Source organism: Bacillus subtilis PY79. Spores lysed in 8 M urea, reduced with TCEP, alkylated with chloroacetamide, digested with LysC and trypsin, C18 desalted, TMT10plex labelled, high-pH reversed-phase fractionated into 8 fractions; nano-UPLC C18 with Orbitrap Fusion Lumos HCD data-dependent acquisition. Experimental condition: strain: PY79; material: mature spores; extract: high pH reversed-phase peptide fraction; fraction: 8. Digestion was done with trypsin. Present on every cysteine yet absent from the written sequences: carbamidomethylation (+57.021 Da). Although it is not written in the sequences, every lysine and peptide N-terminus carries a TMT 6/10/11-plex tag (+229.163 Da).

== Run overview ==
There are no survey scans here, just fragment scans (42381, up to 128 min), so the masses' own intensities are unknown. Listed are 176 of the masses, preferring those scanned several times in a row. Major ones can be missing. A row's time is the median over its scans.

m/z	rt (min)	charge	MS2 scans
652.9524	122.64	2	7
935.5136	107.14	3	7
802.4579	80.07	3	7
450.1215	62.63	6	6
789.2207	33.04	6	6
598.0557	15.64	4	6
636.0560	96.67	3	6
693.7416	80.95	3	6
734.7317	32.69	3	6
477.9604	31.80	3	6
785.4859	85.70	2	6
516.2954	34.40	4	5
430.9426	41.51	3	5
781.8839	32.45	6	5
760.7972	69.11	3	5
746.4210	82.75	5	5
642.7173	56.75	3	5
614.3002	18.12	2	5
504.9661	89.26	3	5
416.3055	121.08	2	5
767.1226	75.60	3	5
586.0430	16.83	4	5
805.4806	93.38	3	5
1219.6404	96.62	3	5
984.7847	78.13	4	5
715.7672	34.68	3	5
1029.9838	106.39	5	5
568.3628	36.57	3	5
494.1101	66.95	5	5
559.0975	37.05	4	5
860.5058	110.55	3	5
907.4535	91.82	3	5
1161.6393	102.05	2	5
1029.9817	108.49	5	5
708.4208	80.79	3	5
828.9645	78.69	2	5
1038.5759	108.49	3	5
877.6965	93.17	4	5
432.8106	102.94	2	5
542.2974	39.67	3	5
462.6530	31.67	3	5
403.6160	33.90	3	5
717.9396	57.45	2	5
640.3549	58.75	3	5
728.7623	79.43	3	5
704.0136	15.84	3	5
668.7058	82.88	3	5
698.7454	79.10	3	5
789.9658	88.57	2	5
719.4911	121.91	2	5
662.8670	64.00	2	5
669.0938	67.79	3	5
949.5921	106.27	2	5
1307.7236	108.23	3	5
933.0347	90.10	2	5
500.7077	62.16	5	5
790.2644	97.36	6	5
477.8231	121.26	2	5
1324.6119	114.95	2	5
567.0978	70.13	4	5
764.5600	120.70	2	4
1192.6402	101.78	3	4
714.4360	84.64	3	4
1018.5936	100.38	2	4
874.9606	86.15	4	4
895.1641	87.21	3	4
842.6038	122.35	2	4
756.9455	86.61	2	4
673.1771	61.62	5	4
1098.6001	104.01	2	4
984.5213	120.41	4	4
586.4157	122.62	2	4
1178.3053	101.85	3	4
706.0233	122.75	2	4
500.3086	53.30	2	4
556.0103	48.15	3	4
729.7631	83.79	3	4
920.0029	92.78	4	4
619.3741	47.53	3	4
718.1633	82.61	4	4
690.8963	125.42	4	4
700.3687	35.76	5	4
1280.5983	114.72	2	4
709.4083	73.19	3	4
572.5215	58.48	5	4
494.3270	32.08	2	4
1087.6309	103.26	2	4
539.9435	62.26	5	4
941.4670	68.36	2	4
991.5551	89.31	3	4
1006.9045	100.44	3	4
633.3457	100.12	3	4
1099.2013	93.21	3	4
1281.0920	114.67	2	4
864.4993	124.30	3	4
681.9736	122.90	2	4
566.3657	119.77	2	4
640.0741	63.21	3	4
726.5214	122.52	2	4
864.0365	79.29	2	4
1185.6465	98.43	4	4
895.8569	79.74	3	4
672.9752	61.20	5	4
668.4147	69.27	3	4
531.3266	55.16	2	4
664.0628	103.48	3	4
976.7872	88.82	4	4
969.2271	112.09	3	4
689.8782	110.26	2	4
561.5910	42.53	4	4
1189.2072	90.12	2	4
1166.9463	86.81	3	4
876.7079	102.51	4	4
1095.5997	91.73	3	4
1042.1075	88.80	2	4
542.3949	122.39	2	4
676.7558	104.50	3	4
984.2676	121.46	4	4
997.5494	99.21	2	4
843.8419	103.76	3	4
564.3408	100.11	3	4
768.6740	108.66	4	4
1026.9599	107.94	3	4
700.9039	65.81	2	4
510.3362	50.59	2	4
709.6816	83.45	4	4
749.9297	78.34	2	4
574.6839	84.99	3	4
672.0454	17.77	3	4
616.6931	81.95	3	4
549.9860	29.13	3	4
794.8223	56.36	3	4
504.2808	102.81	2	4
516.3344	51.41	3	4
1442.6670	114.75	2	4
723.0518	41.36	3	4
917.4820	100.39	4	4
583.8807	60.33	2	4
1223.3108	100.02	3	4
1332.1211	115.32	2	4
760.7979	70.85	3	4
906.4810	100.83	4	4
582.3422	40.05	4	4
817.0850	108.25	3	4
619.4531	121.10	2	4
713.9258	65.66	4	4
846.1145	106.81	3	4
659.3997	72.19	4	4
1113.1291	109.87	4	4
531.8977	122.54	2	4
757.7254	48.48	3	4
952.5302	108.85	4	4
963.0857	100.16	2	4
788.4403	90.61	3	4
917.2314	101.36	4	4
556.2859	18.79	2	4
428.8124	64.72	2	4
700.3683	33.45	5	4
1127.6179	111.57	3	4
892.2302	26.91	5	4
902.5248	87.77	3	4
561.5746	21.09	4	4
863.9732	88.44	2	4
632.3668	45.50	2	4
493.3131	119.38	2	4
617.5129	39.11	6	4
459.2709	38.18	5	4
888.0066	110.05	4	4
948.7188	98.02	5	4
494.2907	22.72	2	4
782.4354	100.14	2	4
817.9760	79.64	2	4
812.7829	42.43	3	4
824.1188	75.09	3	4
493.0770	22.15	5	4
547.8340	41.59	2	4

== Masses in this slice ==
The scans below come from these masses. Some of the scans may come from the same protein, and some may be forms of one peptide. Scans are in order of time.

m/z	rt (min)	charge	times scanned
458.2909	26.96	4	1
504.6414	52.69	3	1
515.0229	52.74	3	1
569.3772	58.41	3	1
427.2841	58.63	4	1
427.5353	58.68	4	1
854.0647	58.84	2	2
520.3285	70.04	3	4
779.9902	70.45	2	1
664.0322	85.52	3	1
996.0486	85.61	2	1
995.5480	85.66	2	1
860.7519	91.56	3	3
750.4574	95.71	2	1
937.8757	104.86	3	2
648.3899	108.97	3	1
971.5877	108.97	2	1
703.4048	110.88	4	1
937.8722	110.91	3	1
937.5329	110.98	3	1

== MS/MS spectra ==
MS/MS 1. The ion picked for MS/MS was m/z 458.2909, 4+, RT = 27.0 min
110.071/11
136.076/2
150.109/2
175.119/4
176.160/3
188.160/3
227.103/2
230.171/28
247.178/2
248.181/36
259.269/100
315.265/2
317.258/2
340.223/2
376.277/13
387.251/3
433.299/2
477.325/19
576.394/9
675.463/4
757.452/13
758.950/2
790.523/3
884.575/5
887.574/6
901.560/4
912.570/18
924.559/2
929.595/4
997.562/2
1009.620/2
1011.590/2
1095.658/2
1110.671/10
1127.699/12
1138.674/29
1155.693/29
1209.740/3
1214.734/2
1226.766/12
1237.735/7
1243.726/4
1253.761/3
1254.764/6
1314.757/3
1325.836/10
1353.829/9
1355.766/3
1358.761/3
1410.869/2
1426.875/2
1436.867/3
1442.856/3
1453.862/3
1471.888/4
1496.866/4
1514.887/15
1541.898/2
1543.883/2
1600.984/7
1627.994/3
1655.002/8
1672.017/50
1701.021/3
Top candidate: KGERPEVVTK
Estimated probability: 99%
Peak identities: y(1) +K 376.277, y(2) +T 477.325, y(3) +V 576.394, y(4) +V 675.463, y(6) +PE 901.560, y(9) +GER 1243.726, b(3)++ +KGE 387.251, b(4) +R 929.595, b(6) +PE 1155.693, b(7) +V 1254.764, b(8) +V 1353.829, b(4)-NH3 912.570, b(5)-NH3 1009.620, b(6)-NH3 1138.674, b(7)-NH3 1237.735, b(9)-H2O 1436.867, a(6) 1127.699, a(7) 1226.766, a(8) 1325.836, intact tag 230.171

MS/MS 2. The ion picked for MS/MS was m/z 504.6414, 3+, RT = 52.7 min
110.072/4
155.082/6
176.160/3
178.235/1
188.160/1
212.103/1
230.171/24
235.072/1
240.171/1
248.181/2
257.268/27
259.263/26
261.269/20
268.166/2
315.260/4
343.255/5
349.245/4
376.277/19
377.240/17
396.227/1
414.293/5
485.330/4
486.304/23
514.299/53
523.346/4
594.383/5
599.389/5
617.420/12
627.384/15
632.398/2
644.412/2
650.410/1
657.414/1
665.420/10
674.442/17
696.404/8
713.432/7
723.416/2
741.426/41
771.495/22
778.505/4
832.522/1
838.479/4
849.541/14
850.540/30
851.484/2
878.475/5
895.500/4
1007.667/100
Top candidate: FHLNPGLQK
Estimated probability: 99%
Peak identities: y(1) +K 376.277, y(3) +LQ 617.420, y(4) +G 674.442, y(5) +P 771.495, b(1) +F 377.240, b(2) +H 514.299, b(3) +L 627.384, b(4) +N 741.426, b(5) +P 838.479, b(6) +G 895.500, y(4)-NH3 657.414, b(4)-H2O 723.416, b(6)-NH3 878.475, a(1) 349.245, a(2) 486.304, a(3) 599.389, a(4) 713.432, internal PG 155.082, internal NP 212.103, internal PGL 268.166, internal PGLQ 396.227, imm. H 110.072, intact tag 230.171

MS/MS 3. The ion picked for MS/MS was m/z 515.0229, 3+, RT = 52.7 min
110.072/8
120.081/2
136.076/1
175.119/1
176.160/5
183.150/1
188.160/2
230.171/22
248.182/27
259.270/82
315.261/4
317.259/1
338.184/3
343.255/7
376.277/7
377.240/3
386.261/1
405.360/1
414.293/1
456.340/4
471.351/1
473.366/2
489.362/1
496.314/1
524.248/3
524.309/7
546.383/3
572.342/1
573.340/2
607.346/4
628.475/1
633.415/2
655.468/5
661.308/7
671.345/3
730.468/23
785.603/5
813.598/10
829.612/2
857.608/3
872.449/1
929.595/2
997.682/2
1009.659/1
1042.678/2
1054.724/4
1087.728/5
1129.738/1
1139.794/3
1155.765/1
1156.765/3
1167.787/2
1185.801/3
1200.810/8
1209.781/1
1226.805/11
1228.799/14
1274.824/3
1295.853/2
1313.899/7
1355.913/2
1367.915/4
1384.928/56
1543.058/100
Top candidate: LLKPSGIK
Estimated probability: 99%
Peak identities: y(1) +K 376.277, y(2) +I 489.362, y(3) +G 546.383, y(4) +S 633.415, y(5) +P 730.468, y(6) +K 1087.728, y(7) +L 1200.810, b(1) +L 343.255, b(2) +L 456.340, b(3) +K 813.598, b(5) +PS 997.682, b(7) +GI 1167.787, y(2)-H2O 471.351, a(1) 315.261, a(3) 785.603, a(7) 1139.794, precursor 1543.058, intact tag 230.171

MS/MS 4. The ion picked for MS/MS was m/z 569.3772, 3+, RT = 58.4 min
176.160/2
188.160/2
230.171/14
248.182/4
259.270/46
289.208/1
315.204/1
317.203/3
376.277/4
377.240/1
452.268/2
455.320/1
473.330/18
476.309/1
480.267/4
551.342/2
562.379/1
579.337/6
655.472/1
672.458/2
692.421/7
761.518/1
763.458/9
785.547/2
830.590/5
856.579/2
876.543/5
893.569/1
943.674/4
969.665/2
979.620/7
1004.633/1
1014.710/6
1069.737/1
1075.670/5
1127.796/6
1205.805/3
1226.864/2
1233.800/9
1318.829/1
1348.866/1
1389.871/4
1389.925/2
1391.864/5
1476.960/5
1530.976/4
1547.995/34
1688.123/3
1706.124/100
Top candidate: SYVLAIKPK
Estimated probability: 99%
Peak identities: y(1) +K 376.277, y(2) +P 473.330, y(3) +K 830.590, y(4) +I 943.674, y(5) +A 1014.710, y(6) +L 1127.796, y(7) +V 1226.864, y(8) +Y 1389.925, b(1) +S 317.203, b(2) +Y 480.267, b(3) +V 579.337, b(4) +L 692.421, b(5) +A 763.458, b(6) +I 876.543, b(7) +K 1233.800, y(2)-H2O 455.320, a(1) 289.208, a(2) 452.268, a(3) 551.342, a(7) 1205.805, precursor 1706.124, internal LAIK 655.472, intact tag 230.171

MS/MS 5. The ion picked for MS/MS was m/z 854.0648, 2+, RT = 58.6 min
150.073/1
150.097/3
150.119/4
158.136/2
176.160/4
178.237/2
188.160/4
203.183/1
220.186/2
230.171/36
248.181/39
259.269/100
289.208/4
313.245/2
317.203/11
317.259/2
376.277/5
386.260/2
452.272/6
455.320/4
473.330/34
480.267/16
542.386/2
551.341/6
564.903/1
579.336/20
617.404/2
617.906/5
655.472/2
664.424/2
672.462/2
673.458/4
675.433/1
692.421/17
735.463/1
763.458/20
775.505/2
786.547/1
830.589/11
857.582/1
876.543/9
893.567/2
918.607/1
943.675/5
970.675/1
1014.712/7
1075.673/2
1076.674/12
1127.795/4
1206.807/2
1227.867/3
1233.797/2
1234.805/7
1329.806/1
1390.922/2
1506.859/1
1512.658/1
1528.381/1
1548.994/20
Top candidate: SYVLAIKPK selected as M+1
Estimated probability: 99%
Peak identities: y(1) +K 376.277, y(2) +P 473.330, y(3) +K 830.589, y(4) +I 943.675, y(5) +A 1014.712, y(6) +L 1127.795, b(1) +S 317.203, b(2) +Y 480.267, b(3) +V 579.336, b(4) +L 692.421, b(5) +A 763.458, b(6) +I 876.543, b(7) +K 1233.797, b(7)++ 617.404, y(2)-H2O 455.320, a(1) 289.208, a(2) 452.272, a(3) 551.341, a(4) 664.424, a(5) 735.463, internal AIK 542.386, internal LAIK 655.472, intact tag 230.171, b(7)++ 13C 617.906, b(7) 13C 1234.805

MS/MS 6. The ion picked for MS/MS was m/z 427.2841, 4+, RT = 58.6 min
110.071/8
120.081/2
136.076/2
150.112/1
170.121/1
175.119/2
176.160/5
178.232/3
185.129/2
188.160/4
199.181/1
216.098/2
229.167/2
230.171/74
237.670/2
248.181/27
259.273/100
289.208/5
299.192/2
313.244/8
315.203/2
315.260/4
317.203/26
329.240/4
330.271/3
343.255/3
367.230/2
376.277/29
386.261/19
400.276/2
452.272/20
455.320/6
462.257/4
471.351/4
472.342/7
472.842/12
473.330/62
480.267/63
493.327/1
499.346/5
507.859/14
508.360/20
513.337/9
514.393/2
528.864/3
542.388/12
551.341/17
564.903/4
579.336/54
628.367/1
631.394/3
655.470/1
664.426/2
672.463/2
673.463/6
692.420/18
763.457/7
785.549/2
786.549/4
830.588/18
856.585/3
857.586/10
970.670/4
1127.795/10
Same neutral mass as scan 4, at another charge and at about the same time. Recurring here: scan 4's b(2), b(3), b(4), b(5), y(1), y(2), y(3) and y(6).
Top candidate: SYVLAIKPK
Estimated probability: 99%
Peak identities: y(1) +K 376.277, y(2) +P 473.330, y(3) +K 830.588, y(4)++ +I 472.342, y(5)++ +A 507.859, y(6) +L 1127.795, b(1) +S 317.203, b(2) +Y 480.267, b(3) +V 579.336, b(4) +L 692.420, b(5) +A 763.457, y(2)-H2O 455.320, y(5)-NH3++ 499.346, b(2)-H2O 462.257, a(1) 289.208, a(2) 452.272, a(3) 551.341, a(4) 664.426, internal LA 185.129, internal IK 471.351, internal AIK 542.388, internal LAIK 655.470, imm. Y 136.076, intact tag 230.171

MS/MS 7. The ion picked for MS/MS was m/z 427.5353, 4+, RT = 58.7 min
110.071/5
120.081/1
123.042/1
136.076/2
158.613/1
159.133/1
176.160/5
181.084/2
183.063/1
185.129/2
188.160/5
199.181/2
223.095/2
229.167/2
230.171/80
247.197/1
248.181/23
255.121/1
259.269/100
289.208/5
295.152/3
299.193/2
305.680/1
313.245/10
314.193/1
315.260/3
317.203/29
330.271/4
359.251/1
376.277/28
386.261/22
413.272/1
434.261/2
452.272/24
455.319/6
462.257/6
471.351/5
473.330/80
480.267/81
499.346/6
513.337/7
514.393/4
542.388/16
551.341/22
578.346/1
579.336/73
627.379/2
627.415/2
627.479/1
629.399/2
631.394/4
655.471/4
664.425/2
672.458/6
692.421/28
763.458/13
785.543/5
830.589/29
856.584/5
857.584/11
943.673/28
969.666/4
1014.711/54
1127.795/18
Top candidate: SYVLAIKPK selected as M+1
Estimated probability: 99%
Peak identities: y(1) +K 376.277, y(2) +P 473.330, y(3) +K 830.589, y(4) +I 943.673, y(5) +A 1014.711, y(6) +L 1127.795, b(1) +S 317.203, b(2) +Y 480.267, b(3) +V 579.336, b(4) +L 692.421, b(5) +A 763.458, y(1)-NH3 359.251, y(2)-H2O 455.319, y(5)-NH3++ 499.346, b(2)-H2O 462.257, a(1) 289.208, a(2) 452.272, a(3) 551.341, a(4) 664.425, internal LA 185.129, internal IK 471.351, internal AIK 542.388, internal LAIK 655.471, imm. Y 136.076, intact tag 230.171

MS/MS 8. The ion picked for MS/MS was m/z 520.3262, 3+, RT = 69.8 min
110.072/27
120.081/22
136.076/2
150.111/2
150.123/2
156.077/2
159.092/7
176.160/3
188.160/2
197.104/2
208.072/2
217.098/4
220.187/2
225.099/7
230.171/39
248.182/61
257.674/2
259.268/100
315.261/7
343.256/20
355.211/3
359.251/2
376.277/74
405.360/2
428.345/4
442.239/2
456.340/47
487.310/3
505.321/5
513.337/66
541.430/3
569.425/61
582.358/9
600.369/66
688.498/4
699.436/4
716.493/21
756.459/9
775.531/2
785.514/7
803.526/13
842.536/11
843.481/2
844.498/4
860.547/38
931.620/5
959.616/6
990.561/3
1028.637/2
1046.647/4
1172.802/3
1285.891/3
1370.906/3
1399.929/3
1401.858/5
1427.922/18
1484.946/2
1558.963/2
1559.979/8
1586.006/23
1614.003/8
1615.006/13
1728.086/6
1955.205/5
Top candidate: LILFSGVSHK
Estimated probability: 99%
Peak identities: y(1) +K 376.277, y(2) +H 513.337, y(3) +S 600.369, y(4) +V 699.436, y(5) +G 756.459, y(7) +FS 990.561, b(1) +L 343.256, b(2) +I 456.340, b(3) +L 569.425, b(4) +F 716.493, b(5) +S 803.526, b(6) +G 860.547, b(7) +V 959.616, b(8) +S 1046.647, y(1)-NH3 359.251, y(3)-H2O 582.358, b(5)-H2O 785.514, b(6)-H2O 842.536, b(8)-H2O 1028.637, a(1) 315.261, a(2) 428.345, a(3) 541.430, a(4) 688.498, a(5) 775.531, a(7) 931.620, internal SH-CO 197.104, internal SH 225.099, imm. H 110.072, imm. F 120.081, intact tag 230.171

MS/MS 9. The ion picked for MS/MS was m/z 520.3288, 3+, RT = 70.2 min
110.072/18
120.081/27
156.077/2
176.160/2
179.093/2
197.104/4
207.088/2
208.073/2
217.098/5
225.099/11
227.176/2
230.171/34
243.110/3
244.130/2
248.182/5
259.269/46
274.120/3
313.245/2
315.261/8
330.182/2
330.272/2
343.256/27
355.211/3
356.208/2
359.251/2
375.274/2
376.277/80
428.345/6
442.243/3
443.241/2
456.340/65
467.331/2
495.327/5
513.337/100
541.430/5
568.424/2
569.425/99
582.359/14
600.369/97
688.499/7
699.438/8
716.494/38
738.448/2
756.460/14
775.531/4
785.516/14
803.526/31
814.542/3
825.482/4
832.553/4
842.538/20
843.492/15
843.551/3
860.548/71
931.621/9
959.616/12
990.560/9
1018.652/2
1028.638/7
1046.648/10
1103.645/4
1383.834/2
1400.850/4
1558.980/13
Same precursor as scan 8 and at about the same time. Shared peaks include scan 8's b(7), b(8), y(1), y(2), y(3), y(4), y(5) and y(7).
Top candidate: LILFSGVSHK
Estimated probability: 99%
Peak identities: y(1) +K 376.277, y(2) +H 513.337, y(3) +S 600.369, y(4) +V 699.438, y(5) +G 756.460, y(6) +S 843.492, y(7) +F 990.560, y(8) +L 1103.645, b(1) +L 343.256, b(2) +I 456.340, b(3) +L 569.425, b(4) +F 716.494, b(5) +S 803.526, b(6) +G 860.548, b(7) +V 959.616, b(8) +S 1046.648, y(1)-NH3 359.251, y(2)-H2O 495.327, y(3)-H2O 582.359, y(5)-H2O 738.448, y(6)-H2O 825.482, b(5)-H2O 785.516, b(6)-H2O 842.538, b(8)-H2O 1028.638, a(1) 315.261, a(2) 428.345, a(3) 541.430, a(4) 688.499, a(5) 775.531, a(6) 832.553, a(7) 931.621, a(8) 1018.652, precursor 1558.980, internal SH-CO 197.104, internal SH-H2O 207.088, internal SH 225.099, internal IL 227.176, internal SGV 244.130, imm. H 110.072, imm. F 120.081, intact tag 230.171

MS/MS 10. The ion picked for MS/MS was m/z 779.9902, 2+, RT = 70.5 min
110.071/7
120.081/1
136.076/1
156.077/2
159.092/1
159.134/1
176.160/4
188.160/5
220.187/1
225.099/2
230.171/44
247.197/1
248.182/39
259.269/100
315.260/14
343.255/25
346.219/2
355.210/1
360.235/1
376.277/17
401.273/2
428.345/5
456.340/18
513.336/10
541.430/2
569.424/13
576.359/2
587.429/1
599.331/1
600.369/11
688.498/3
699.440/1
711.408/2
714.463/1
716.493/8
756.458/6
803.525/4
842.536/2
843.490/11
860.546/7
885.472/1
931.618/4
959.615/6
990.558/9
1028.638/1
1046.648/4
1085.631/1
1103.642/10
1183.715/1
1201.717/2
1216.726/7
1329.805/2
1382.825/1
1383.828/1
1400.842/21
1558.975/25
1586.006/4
Same neutral mass as scan 9, at another charge and at about the same time. Shared peaks include scan 9's y(1), y(2), y(3), y(4), y(5), y(6), y(7) and y(8).
Top candidate: LILFSGVSHK
Estimated probability: 99%
Peak identities: y(1) +K 376.277, y(2) +H 513.336, y(3) +S 600.369, y(4) +V 699.440, y(5) +G 756.458, y(6) +S 843.490, y(7) +F 990.558, y(8) +L 1103.642, y(9) +I 1216.726, b(1) +L 343.255, b(2) +I 456.340, b(3) +L 569.424, b(4) +F 716.493, b(5) +S 803.525, b(6) +G 860.546, b(7) +V 959.615, b(8) +S 1046.648, b(9) +H 1183.715, y(8)-H2O 1085.631, b(6)-H2O 842.536, b(8)-H2O 1028.638, a(1) 315.260, a(2) 428.345, a(3) 541.430, a(4) 688.498, a(7) 931.618, precursor 1558.975, internal SH 225.099, imm. H 110.071, imm. F 120.081, intact tag 230.171

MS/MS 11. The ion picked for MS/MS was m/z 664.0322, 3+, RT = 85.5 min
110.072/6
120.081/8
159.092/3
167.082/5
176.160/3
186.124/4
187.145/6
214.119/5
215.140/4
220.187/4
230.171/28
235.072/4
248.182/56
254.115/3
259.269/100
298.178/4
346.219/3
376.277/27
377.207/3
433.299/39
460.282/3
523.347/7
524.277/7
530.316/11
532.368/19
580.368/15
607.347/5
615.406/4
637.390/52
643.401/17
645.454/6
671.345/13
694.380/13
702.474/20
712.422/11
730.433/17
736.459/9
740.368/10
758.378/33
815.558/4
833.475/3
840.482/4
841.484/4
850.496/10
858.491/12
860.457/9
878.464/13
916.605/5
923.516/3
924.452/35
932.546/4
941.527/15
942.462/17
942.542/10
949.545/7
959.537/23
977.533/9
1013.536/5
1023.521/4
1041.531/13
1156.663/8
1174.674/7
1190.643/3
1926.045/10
Top candidate: M[+15.9949]FFSPSVVNVGGFK
Estimated probability: 99%
Peak identities: y(1) +K 376.277, y(2) +F 523.347, y(3) +G 580.368, y(4) +G 637.390, y(5) +V 736.459, y(6) +N 850.496, b(1) +M[+15.9949] 377.207, b(2) +F 524.277, b(3) +F 671.345, b(4) +S 758.378, b(6) +PS 942.462, b(7) +V 1041.531, y(6)-NH3 833.475, y(7)-NH3 932.546, b(3)-CH4SO 607.347, b(4)-CH4SO 694.380, b(4)-H2O 740.368, b(6)-CH4SO 878.464, b(6)-H2O 924.452, b(7)-CH4SO 977.533, b(7)-H2O 1023.521, b(9)-CH4SO 1190.643, a(7) 1013.536, internal VGG 214.119, imm. F 120.081, intact tag 230.171
Probably mixed in: VSNLSQTITIGLVGK, charge 3, m/z 663.41; its peaks: y(2) 433.299, b(3) 530.316, y(3) 532.368, b(4) 643.401, y(4) 645.454, y(5) 702.474, b(5) 730.433, y(6) 815.558, b(6) 858.491, y(7) 916.605, b(7) 959.537

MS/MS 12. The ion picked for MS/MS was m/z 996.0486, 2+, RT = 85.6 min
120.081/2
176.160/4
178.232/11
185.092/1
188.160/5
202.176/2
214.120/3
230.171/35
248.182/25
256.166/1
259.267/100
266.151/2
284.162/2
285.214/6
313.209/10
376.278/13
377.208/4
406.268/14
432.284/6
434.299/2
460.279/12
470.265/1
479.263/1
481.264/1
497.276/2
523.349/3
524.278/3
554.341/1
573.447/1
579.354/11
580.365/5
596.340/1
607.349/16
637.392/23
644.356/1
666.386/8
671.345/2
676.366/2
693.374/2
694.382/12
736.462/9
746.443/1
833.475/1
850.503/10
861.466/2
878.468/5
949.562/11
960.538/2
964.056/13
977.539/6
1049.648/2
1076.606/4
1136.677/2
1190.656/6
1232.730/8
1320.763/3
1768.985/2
Top candidate: M[+15.9949]FFSPSVVNVGGFK selected as M+1
Estimated probability: 99%
Peak identities: y(1) +K 376.278, y(2) +F 523.349, y(3) +G 580.365, y(4) +G 637.392, y(5) +V 736.462, y(6) +N 850.503, y(7) +V 949.562, y(10) +PSV 1232.730, b(1) +M[+15.9949] 377.208, b(2) +F 524.278, b(3) +F 671.345, y(6)-NH3 833.475, b(2)-CH4SO 460.279, b(3)-CH4SO 607.349, b(4)-CH4SO 694.382, b(6)-CH4SO 878.468, b(7)-CH4SO 977.539, b(8)-CH4SO 1076.606, b(9)-CH4SO 1190.656, internal VGG 214.120, internal PSV-H2O 266.151, internal PSV 284.162, internal PSVVN 497.276, internal PSVVNV 596.340, imm. F 120.081, intact tag 230.171

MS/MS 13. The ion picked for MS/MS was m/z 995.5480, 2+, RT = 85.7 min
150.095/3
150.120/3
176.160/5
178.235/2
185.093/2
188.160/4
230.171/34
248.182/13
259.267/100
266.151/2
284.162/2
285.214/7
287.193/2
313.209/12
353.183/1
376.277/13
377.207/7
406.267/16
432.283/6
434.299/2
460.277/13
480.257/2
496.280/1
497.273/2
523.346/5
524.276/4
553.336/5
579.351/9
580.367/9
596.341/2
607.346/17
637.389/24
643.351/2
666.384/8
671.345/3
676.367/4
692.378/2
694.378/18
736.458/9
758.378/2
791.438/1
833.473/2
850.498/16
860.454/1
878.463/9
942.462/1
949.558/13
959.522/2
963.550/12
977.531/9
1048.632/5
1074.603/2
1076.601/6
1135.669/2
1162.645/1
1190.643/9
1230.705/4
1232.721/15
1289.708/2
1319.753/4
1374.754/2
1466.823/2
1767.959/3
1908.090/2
The same neutral mass as scan 11, at another charge and at about the same time. Shared peaks include that scan's b(4), b(6), y(1), y(2), y(3), y(4), y(5) and y(6).
Top candidate: M[+15.9949]FFSPSVVNVGGFK
Estimated probability: 99%
Peak identities: y(1) +K 376.277, y(2) +F 523.346, y(3) +G 580.367, y(4) +G 637.389, y(5) +V 736.458, y(6) +N 850.498, y(8) +VV 1048.632, y(9) +S 1135.669, y(10) +P 1232.721, y(11) +S 1319.753, y(12) +F 1466.823, b(1) +M[+15.9949] 377.207, b(2) +F 524.276, b(3) +F 671.345, b(4) +S 758.378, b(6) +PS 942.462, y(6)-NH3 833.473, b(2)-CH4SO 460.277, b(3)-CH4SO 607.346, b(4)-CH4SO 694.378, b(6)-CH4SO 878.463, b(7)-CH4SO 977.531, b(8)-CH4SO 1076.601, b(9)-CH4SO 1190.643, b(10)-CH4SO 1289.708, a(2) 496.280, a(3) 643.351, precursor-CH4SO++ 963.550, internal PSV-H2O 266.151, internal PSV 284.162, internal PSVVN 497.273, internal PSVVNV 596.341, intact tag 230.171

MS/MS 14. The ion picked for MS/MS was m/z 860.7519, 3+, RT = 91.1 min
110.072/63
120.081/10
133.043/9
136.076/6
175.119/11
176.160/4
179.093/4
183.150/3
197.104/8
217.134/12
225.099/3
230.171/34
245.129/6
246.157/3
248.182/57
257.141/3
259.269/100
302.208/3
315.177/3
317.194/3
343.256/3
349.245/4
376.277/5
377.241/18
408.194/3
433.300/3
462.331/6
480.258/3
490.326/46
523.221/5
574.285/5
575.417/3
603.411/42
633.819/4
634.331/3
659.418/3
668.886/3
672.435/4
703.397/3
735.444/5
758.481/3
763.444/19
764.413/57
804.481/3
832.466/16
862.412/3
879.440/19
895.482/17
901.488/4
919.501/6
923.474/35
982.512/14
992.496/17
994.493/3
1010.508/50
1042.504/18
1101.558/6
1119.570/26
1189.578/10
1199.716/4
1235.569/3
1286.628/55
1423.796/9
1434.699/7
Top candidate: FIICCSHFPFYDGGGLYAAR
Estimated probability: 99%
Peak identities: y(1) +R 175.119, y(2) +A 246.157, y(3) +A 317.194, y(4) +Y 480.258, y(8) 764.413, y(9) +D 879.440, y(10) +Y 1042.504, y(11) +F 1189.578, y(12) +P 1286.628, b(1) +F 377.241, b(2) +I 490.326, b(3) +I 603.411, b(4) +C 763.444, b(5) +C 923.474, b(6) +S 1010.508, b(7)++ +H 574.285, y(9)-NH3 862.412, b(6)-H2O 992.496, a(1) 349.245, a(2) 462.331, a(3) 575.417, a(4) 735.444, a(5) 895.482, a(6) 982.512, internal SH-CO 197.104, internal FP-CO 217.134, internal SH 225.099, internal FP 245.129, internal PFY 408.194, internal PFYD 523.221, imm. H 110.072, imm. F 120.081, imm. C(cam) 133.043, imm. Y 136.076, intact tag 230.171

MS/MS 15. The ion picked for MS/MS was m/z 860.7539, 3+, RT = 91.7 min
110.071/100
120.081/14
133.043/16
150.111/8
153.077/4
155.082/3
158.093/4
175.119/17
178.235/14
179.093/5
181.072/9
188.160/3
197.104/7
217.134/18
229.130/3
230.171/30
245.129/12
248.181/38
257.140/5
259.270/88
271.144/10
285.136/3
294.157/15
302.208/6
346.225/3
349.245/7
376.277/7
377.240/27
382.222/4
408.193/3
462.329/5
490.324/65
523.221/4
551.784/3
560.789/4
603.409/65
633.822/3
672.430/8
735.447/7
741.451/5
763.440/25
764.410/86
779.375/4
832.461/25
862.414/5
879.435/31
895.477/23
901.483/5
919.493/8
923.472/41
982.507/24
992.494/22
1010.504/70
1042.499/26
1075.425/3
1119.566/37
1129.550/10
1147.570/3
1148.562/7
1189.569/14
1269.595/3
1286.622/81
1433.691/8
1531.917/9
Same precursor as scan 14. Shared peaks include that scan's b(5), b(6), y(1), y(8), y(9), y(10), y(11) and y(12).
Top candidate: FIICCSHFPFYDGGGLYAAR
Estimated probability: 99%
Peak identities: y(1) +R 175.119, y(8) 764.410, y(9) +D 879.435, y(10) +Y 1042.499, y(11) +F 1189.569, y(12) +P 1286.622, y(13) +F 1433.691, b(1) +F 377.240, b(2) +I 490.324, b(3) +I 603.409, b(4) +C 763.440, b(5) +C 923.472, b(6) +S 1010.504, b(7) +H 1147.570, y(1)-NH3 158.093, y(2)-NH3 229.130, y(9)-NH3 862.414, y(12)-NH3 1269.595, b(6)-H2O 992.494, b(7)-H2O 1129.550, a(1) 349.245, a(2) 462.329, a(4) 735.447, a(5) 895.477, a(6) 982.507, a(7) 1119.566, internal FP-CO 217.134, internal FP 245.129, internal HF-CO 257.140, internal HF 285.136, internal PFY 408.193, internal PFYD 523.221, imm. H 110.071, imm. F 120.081, imm. C(cam) 133.043, intact tag 230.171

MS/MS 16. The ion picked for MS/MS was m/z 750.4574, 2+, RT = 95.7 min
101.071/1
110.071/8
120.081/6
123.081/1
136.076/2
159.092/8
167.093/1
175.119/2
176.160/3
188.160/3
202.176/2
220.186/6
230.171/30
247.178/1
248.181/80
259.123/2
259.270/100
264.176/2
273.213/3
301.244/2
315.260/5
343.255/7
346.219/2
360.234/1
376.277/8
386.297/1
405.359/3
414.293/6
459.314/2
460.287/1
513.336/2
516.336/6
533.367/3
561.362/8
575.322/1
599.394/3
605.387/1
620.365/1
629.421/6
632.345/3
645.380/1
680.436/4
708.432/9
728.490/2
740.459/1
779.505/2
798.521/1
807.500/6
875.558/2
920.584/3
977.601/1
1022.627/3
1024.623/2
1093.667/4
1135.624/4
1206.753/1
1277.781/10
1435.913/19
Top candidate: LAFFVLGM[+15.9949]K
Estimated probability: 99%
Peak identities: y(1) +K 376.277, b(1) +L 343.255, b(2) +A 414.293, b(3) +F 561.362, b(4) +F 708.432, b(5) +V 807.500, b(6) +L 920.584, b(7) +G 977.601, y(2)-CH4SO 459.314, y(3)-CH4SO 516.336, y(4)-CH4SO 629.421, y(5)-CH4SO 728.490, y(6)-CH4SO 875.558, y(7)-CH4SO 1022.627, y(8)-CH4SO 1093.667, a(1) 315.260, a(2) 386.297, a(3) 533.367, a(4) 680.436, a(5) 779.505, imm. F 120.081, intact tag 230.171

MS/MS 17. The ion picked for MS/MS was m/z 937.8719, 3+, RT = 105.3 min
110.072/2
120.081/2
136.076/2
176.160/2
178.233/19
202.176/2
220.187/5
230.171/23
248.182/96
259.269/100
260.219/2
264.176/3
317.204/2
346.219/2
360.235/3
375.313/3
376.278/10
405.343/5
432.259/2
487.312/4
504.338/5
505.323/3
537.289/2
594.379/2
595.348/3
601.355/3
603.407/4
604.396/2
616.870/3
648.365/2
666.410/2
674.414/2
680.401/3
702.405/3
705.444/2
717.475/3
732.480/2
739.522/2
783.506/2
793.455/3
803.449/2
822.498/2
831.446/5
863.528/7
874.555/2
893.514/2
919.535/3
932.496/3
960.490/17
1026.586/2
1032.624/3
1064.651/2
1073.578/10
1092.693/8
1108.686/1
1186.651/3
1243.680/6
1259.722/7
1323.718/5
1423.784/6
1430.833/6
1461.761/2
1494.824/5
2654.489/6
Top candidate: KWGM[+15.9949]TSSAVAATLLSDLVEK selected as M+1
Estimated probability: 80%
Alternative assignments: KW[+15.9949]GMTSSAVAATLLSDLVEK selected as M+1 (confidence 10%)
The peaks do not settle the modification site.
Peak identities, assuming the first: y(1) +K 376.278, y(2) +E 505.323, y(3) +V 604.396, y(4) +L 717.475, y(6) +SD 919.535, y(7) +L 1032.624, b(8) 1323.718, y(2)-H2O 487.312, b(8)-CH4SO 1259.722, intact tag 230.171

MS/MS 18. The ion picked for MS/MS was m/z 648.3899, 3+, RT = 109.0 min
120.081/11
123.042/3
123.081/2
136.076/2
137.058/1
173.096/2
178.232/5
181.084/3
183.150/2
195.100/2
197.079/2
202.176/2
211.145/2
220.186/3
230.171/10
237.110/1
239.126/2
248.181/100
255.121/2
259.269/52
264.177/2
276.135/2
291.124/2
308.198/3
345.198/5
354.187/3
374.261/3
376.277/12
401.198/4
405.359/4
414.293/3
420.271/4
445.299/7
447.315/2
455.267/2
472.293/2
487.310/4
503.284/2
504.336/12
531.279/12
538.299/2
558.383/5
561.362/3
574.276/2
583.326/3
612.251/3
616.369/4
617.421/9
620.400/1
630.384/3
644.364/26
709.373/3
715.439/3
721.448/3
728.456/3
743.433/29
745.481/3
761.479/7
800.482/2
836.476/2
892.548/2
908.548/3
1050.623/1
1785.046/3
Top candidate: DWIVPPLFQLQK selected as M+1
Estimated probability: 99%
Peak identities: y(1) +K 376.277, y(2) +Q 504.336, y(3) +L 617.421, y(4) +Q 745.481, y(5) +F 892.548, b(1) +D 345.198, b(2) +W 531.279, b(3) +I 644.364, b(4) +V 743.433, b(7) +PPL 1050.623, y(2)-NH3 487.310, y(4)-NH3 728.456, a(2) 503.284, a(3) 616.369, a(4) 715.439, internal PPL 308.198, internal PPLF 455.267, internal PPLFQ 583.326, imm. F 120.081, intact tag 230.171

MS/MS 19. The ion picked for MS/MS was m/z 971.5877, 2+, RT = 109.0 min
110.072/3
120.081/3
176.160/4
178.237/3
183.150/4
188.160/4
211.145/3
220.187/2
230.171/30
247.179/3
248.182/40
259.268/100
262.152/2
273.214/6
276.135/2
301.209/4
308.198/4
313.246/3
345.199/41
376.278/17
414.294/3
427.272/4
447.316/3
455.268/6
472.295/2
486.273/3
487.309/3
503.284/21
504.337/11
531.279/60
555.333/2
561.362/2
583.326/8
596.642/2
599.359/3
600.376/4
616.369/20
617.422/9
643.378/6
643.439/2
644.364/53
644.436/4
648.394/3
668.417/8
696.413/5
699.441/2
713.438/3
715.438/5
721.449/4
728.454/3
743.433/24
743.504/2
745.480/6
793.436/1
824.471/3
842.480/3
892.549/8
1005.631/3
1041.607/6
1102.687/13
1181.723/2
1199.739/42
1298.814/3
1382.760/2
Top candidate: DWIVPPLFQLQK
Estimated probability: 90%
Peak identities: y(1) +K 376.278, y(2) +Q 504.337, y(3) +L 617.422, y(4) +Q 745.480, y(5) +F 892.549, y(6) +L 1005.631, y(7) +P 1102.687, y(8) +P 1199.739, y(8)++ 600.376, y(9) +V 1298.814, b(1) +D 345.199, b(2) +W 531.279, b(3) +I 644.364, b(4) +V 743.433, y(2)-NH3 487.309, y(4)-NH3 728.454, a(2) 503.284, a(3) 616.369, a(4) 715.438, internal PL-CO 183.150, internal PL 211.145, internal FQ 276.135, internal PPL 308.198, internal PPLF 455.268, internal PLFQ 486.273, internal PPLFQ 583.326, internal PLFQL 599.359, internal PPLFQL 696.413, imm. F 120.081, intact tag 230.171

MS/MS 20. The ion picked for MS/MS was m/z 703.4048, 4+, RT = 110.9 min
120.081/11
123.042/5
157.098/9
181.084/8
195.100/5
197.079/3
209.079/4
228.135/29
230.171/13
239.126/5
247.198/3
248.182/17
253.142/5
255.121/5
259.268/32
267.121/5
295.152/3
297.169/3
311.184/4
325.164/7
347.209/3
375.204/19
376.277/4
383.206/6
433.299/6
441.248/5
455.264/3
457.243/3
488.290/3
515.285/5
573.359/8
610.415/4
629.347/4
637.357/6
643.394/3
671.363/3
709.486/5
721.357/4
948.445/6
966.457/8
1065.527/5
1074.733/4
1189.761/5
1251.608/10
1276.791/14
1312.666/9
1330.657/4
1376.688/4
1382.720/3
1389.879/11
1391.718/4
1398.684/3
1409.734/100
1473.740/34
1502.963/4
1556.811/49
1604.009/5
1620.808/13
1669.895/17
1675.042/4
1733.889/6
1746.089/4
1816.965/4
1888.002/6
Top candidate: WGM[+15.9949]TSSAVAATLLSDLVEKK
Estimated probability: 90%
Peak identities: y(1) +K 376.277, y(5) 1074.733, y(6) +D 1189.761, y(7) +S 1276.791, y(8) +L 1389.879, y(9) +L 1502.963, y(10) +T 1604.009, y(11) +A 1675.042, y(12) +A 1746.089, b(4) 721.357, b(7) +SSA 966.457, b(8) +V 1065.527, b(2)-H2O 455.264, b(7)-H2O 948.445, intact tag 230.171

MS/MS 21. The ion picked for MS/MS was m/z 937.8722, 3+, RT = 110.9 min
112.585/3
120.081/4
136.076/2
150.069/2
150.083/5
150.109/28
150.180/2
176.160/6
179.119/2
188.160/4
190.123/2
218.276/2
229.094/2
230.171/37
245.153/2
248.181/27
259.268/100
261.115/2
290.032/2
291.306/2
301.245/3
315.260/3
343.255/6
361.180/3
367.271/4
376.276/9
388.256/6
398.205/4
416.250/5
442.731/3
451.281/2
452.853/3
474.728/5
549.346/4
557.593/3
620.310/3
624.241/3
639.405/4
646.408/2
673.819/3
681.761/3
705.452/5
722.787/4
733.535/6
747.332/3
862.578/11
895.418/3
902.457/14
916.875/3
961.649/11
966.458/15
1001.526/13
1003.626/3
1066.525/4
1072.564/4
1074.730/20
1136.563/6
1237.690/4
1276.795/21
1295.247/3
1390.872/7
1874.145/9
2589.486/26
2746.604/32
Top candidate: WGM[+15.9949]TSSAVAATLLSDLVEKK selected as M+1
Estimated probability: 99%
Peak identities: y(1) +K 376.276, y(2) +K 733.535, y(2)++ 367.271, y(3) +E 862.578, y(4) +V 961.649, y(5) +L 1074.730, y(7) +SD 1276.795, b(1) +W 416.250, b(3) +GM[+15.9949] 620.310, b(6) +TSS 895.418, b(7) +A 966.458, b(9) +VA 1136.563, b(7)-CH4SO 902.457, b(8)-CH4SO 1001.526, b(9)-CH4SO 1072.564, a(1) 388.256, intact tag 230.171

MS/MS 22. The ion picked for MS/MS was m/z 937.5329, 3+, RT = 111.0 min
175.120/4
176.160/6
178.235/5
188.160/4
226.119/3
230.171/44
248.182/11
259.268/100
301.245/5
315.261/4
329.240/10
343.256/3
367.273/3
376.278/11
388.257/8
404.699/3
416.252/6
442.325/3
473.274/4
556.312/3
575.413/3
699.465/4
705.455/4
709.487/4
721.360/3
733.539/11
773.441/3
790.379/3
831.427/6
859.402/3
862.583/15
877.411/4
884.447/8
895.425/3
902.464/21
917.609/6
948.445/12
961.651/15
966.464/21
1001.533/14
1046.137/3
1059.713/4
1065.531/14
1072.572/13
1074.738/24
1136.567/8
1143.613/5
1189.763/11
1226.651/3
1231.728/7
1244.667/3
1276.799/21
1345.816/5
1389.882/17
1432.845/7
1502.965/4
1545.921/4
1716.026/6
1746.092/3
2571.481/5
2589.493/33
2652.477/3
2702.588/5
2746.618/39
Same neutral mass as scan 20, in a different charge state and at about the same time. The peaks in common include scan 20's b(8), y(1), y(5), y(6), y(7), y(8), y(9) and y(12).
Top candidate: WGM[+15.9949]TSSAVAATLLSDLVEKK
Estimated probability: 99%
Peak identities: y(1) +K 376.278, y(2) +K 733.539, y(2)++ 367.273, y(3) +E 862.583, y(4) +V 961.651, y(5) +L 1074.738, y(6) +D 1189.763, y(7) +S 1276.799, y(8) +L 1389.882, y(9) +L 1502.965, y(12) +AAT 1746.092, b(1) +W 416.252, b(2) +G 473.274, b(4) +M[+15.9949]T 721.360, b(6) +SS 895.425, b(7) +A 966.464, b(8) +V 1065.531, b(9) +A 1136.567, b(3)-CH4SO 556.312, b(5)-H2O 790.379, b(6)-CH4SO 831.427, b(6)-H2O 877.411, b(7)-CH4SO 902.464, b(7)-H2O 948.445, b(8)-CH4SO 1001.533, b(9)-CH4SO 1072.572, b(10)-CH4SO 1143.613, a(1) 388.257, internal LVEK 699.465, intact tag 230.171

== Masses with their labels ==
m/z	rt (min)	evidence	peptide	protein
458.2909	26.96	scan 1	KGERPEVVTK	yhfW
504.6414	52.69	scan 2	FHLNPGLQK	yhfW
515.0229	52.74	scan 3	LLKPSGIK	recR
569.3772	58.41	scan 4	SYVLAIKPK	yhfW
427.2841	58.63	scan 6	SYVLAIKPK	yhfW
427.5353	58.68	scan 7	SYVLAIKPK selected as M+1	yhfW
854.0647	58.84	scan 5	SYVLAIKPK selected as M+1	yhfW
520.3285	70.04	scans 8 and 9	LILFSGVSHK	yhfW
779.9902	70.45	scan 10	LILFSGVSHK	yhfW
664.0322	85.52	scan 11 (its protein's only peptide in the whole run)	M[+15.9949]FFSPSVVNVGGFK	yocN (rests on one peptide)
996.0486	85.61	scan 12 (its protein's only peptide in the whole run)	M[+15.9949]FFSPSVVNVGGFK selected as M+1	yocN (rests on one peptide)
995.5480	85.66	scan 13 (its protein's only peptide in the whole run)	M[+15.9949]FFSPSVVNVGGFK	yocN (rests on one peptide)
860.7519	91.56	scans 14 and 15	FIICCSHFPFYDGGGLYAAR	yhfW
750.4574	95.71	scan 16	LAFFVLGM[+15.9949]K	recR
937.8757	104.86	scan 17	KWGM[+15.9949]TSSAVAATLLSDLVEK selected as M+1 (site uncertain)	yhfW
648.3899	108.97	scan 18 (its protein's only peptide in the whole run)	DWIVPPLFQLQK selected as M+1	addB (rests on one peptide)
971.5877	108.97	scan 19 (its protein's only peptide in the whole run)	DWIVPPLFQLQK	addB (rests on one peptide)
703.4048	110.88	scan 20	WGM[+15.9949]TSSAVAATLLSDLVEKK	yhfW
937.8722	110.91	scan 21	WGM[+15.9949]TSSAVAATLLSDLVEKK selected as M+1	yhfW
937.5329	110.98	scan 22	WGM[+15.9949]TSSAVAATLLSDLVEKK	yhfW

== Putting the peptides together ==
- Scans 1, 2, 4, 5, 6, 7, 8, 9, 10, 14, 15, 17, 20, 21 and 22: 7 peptides of Putative Rieske 2Fe-2S iron-sulfur protein YhfW (yhfW, O07622). These scans cover residues 212-221, 230-249, 255-263, 291-300, 363-383 and 396-404 of its 509 residues.
- Scans 3 and 16: 2 peptides of Recombination protein RecR (recR, P24277). These scans cover residues 28-36 and 159-166 of its 198 residues.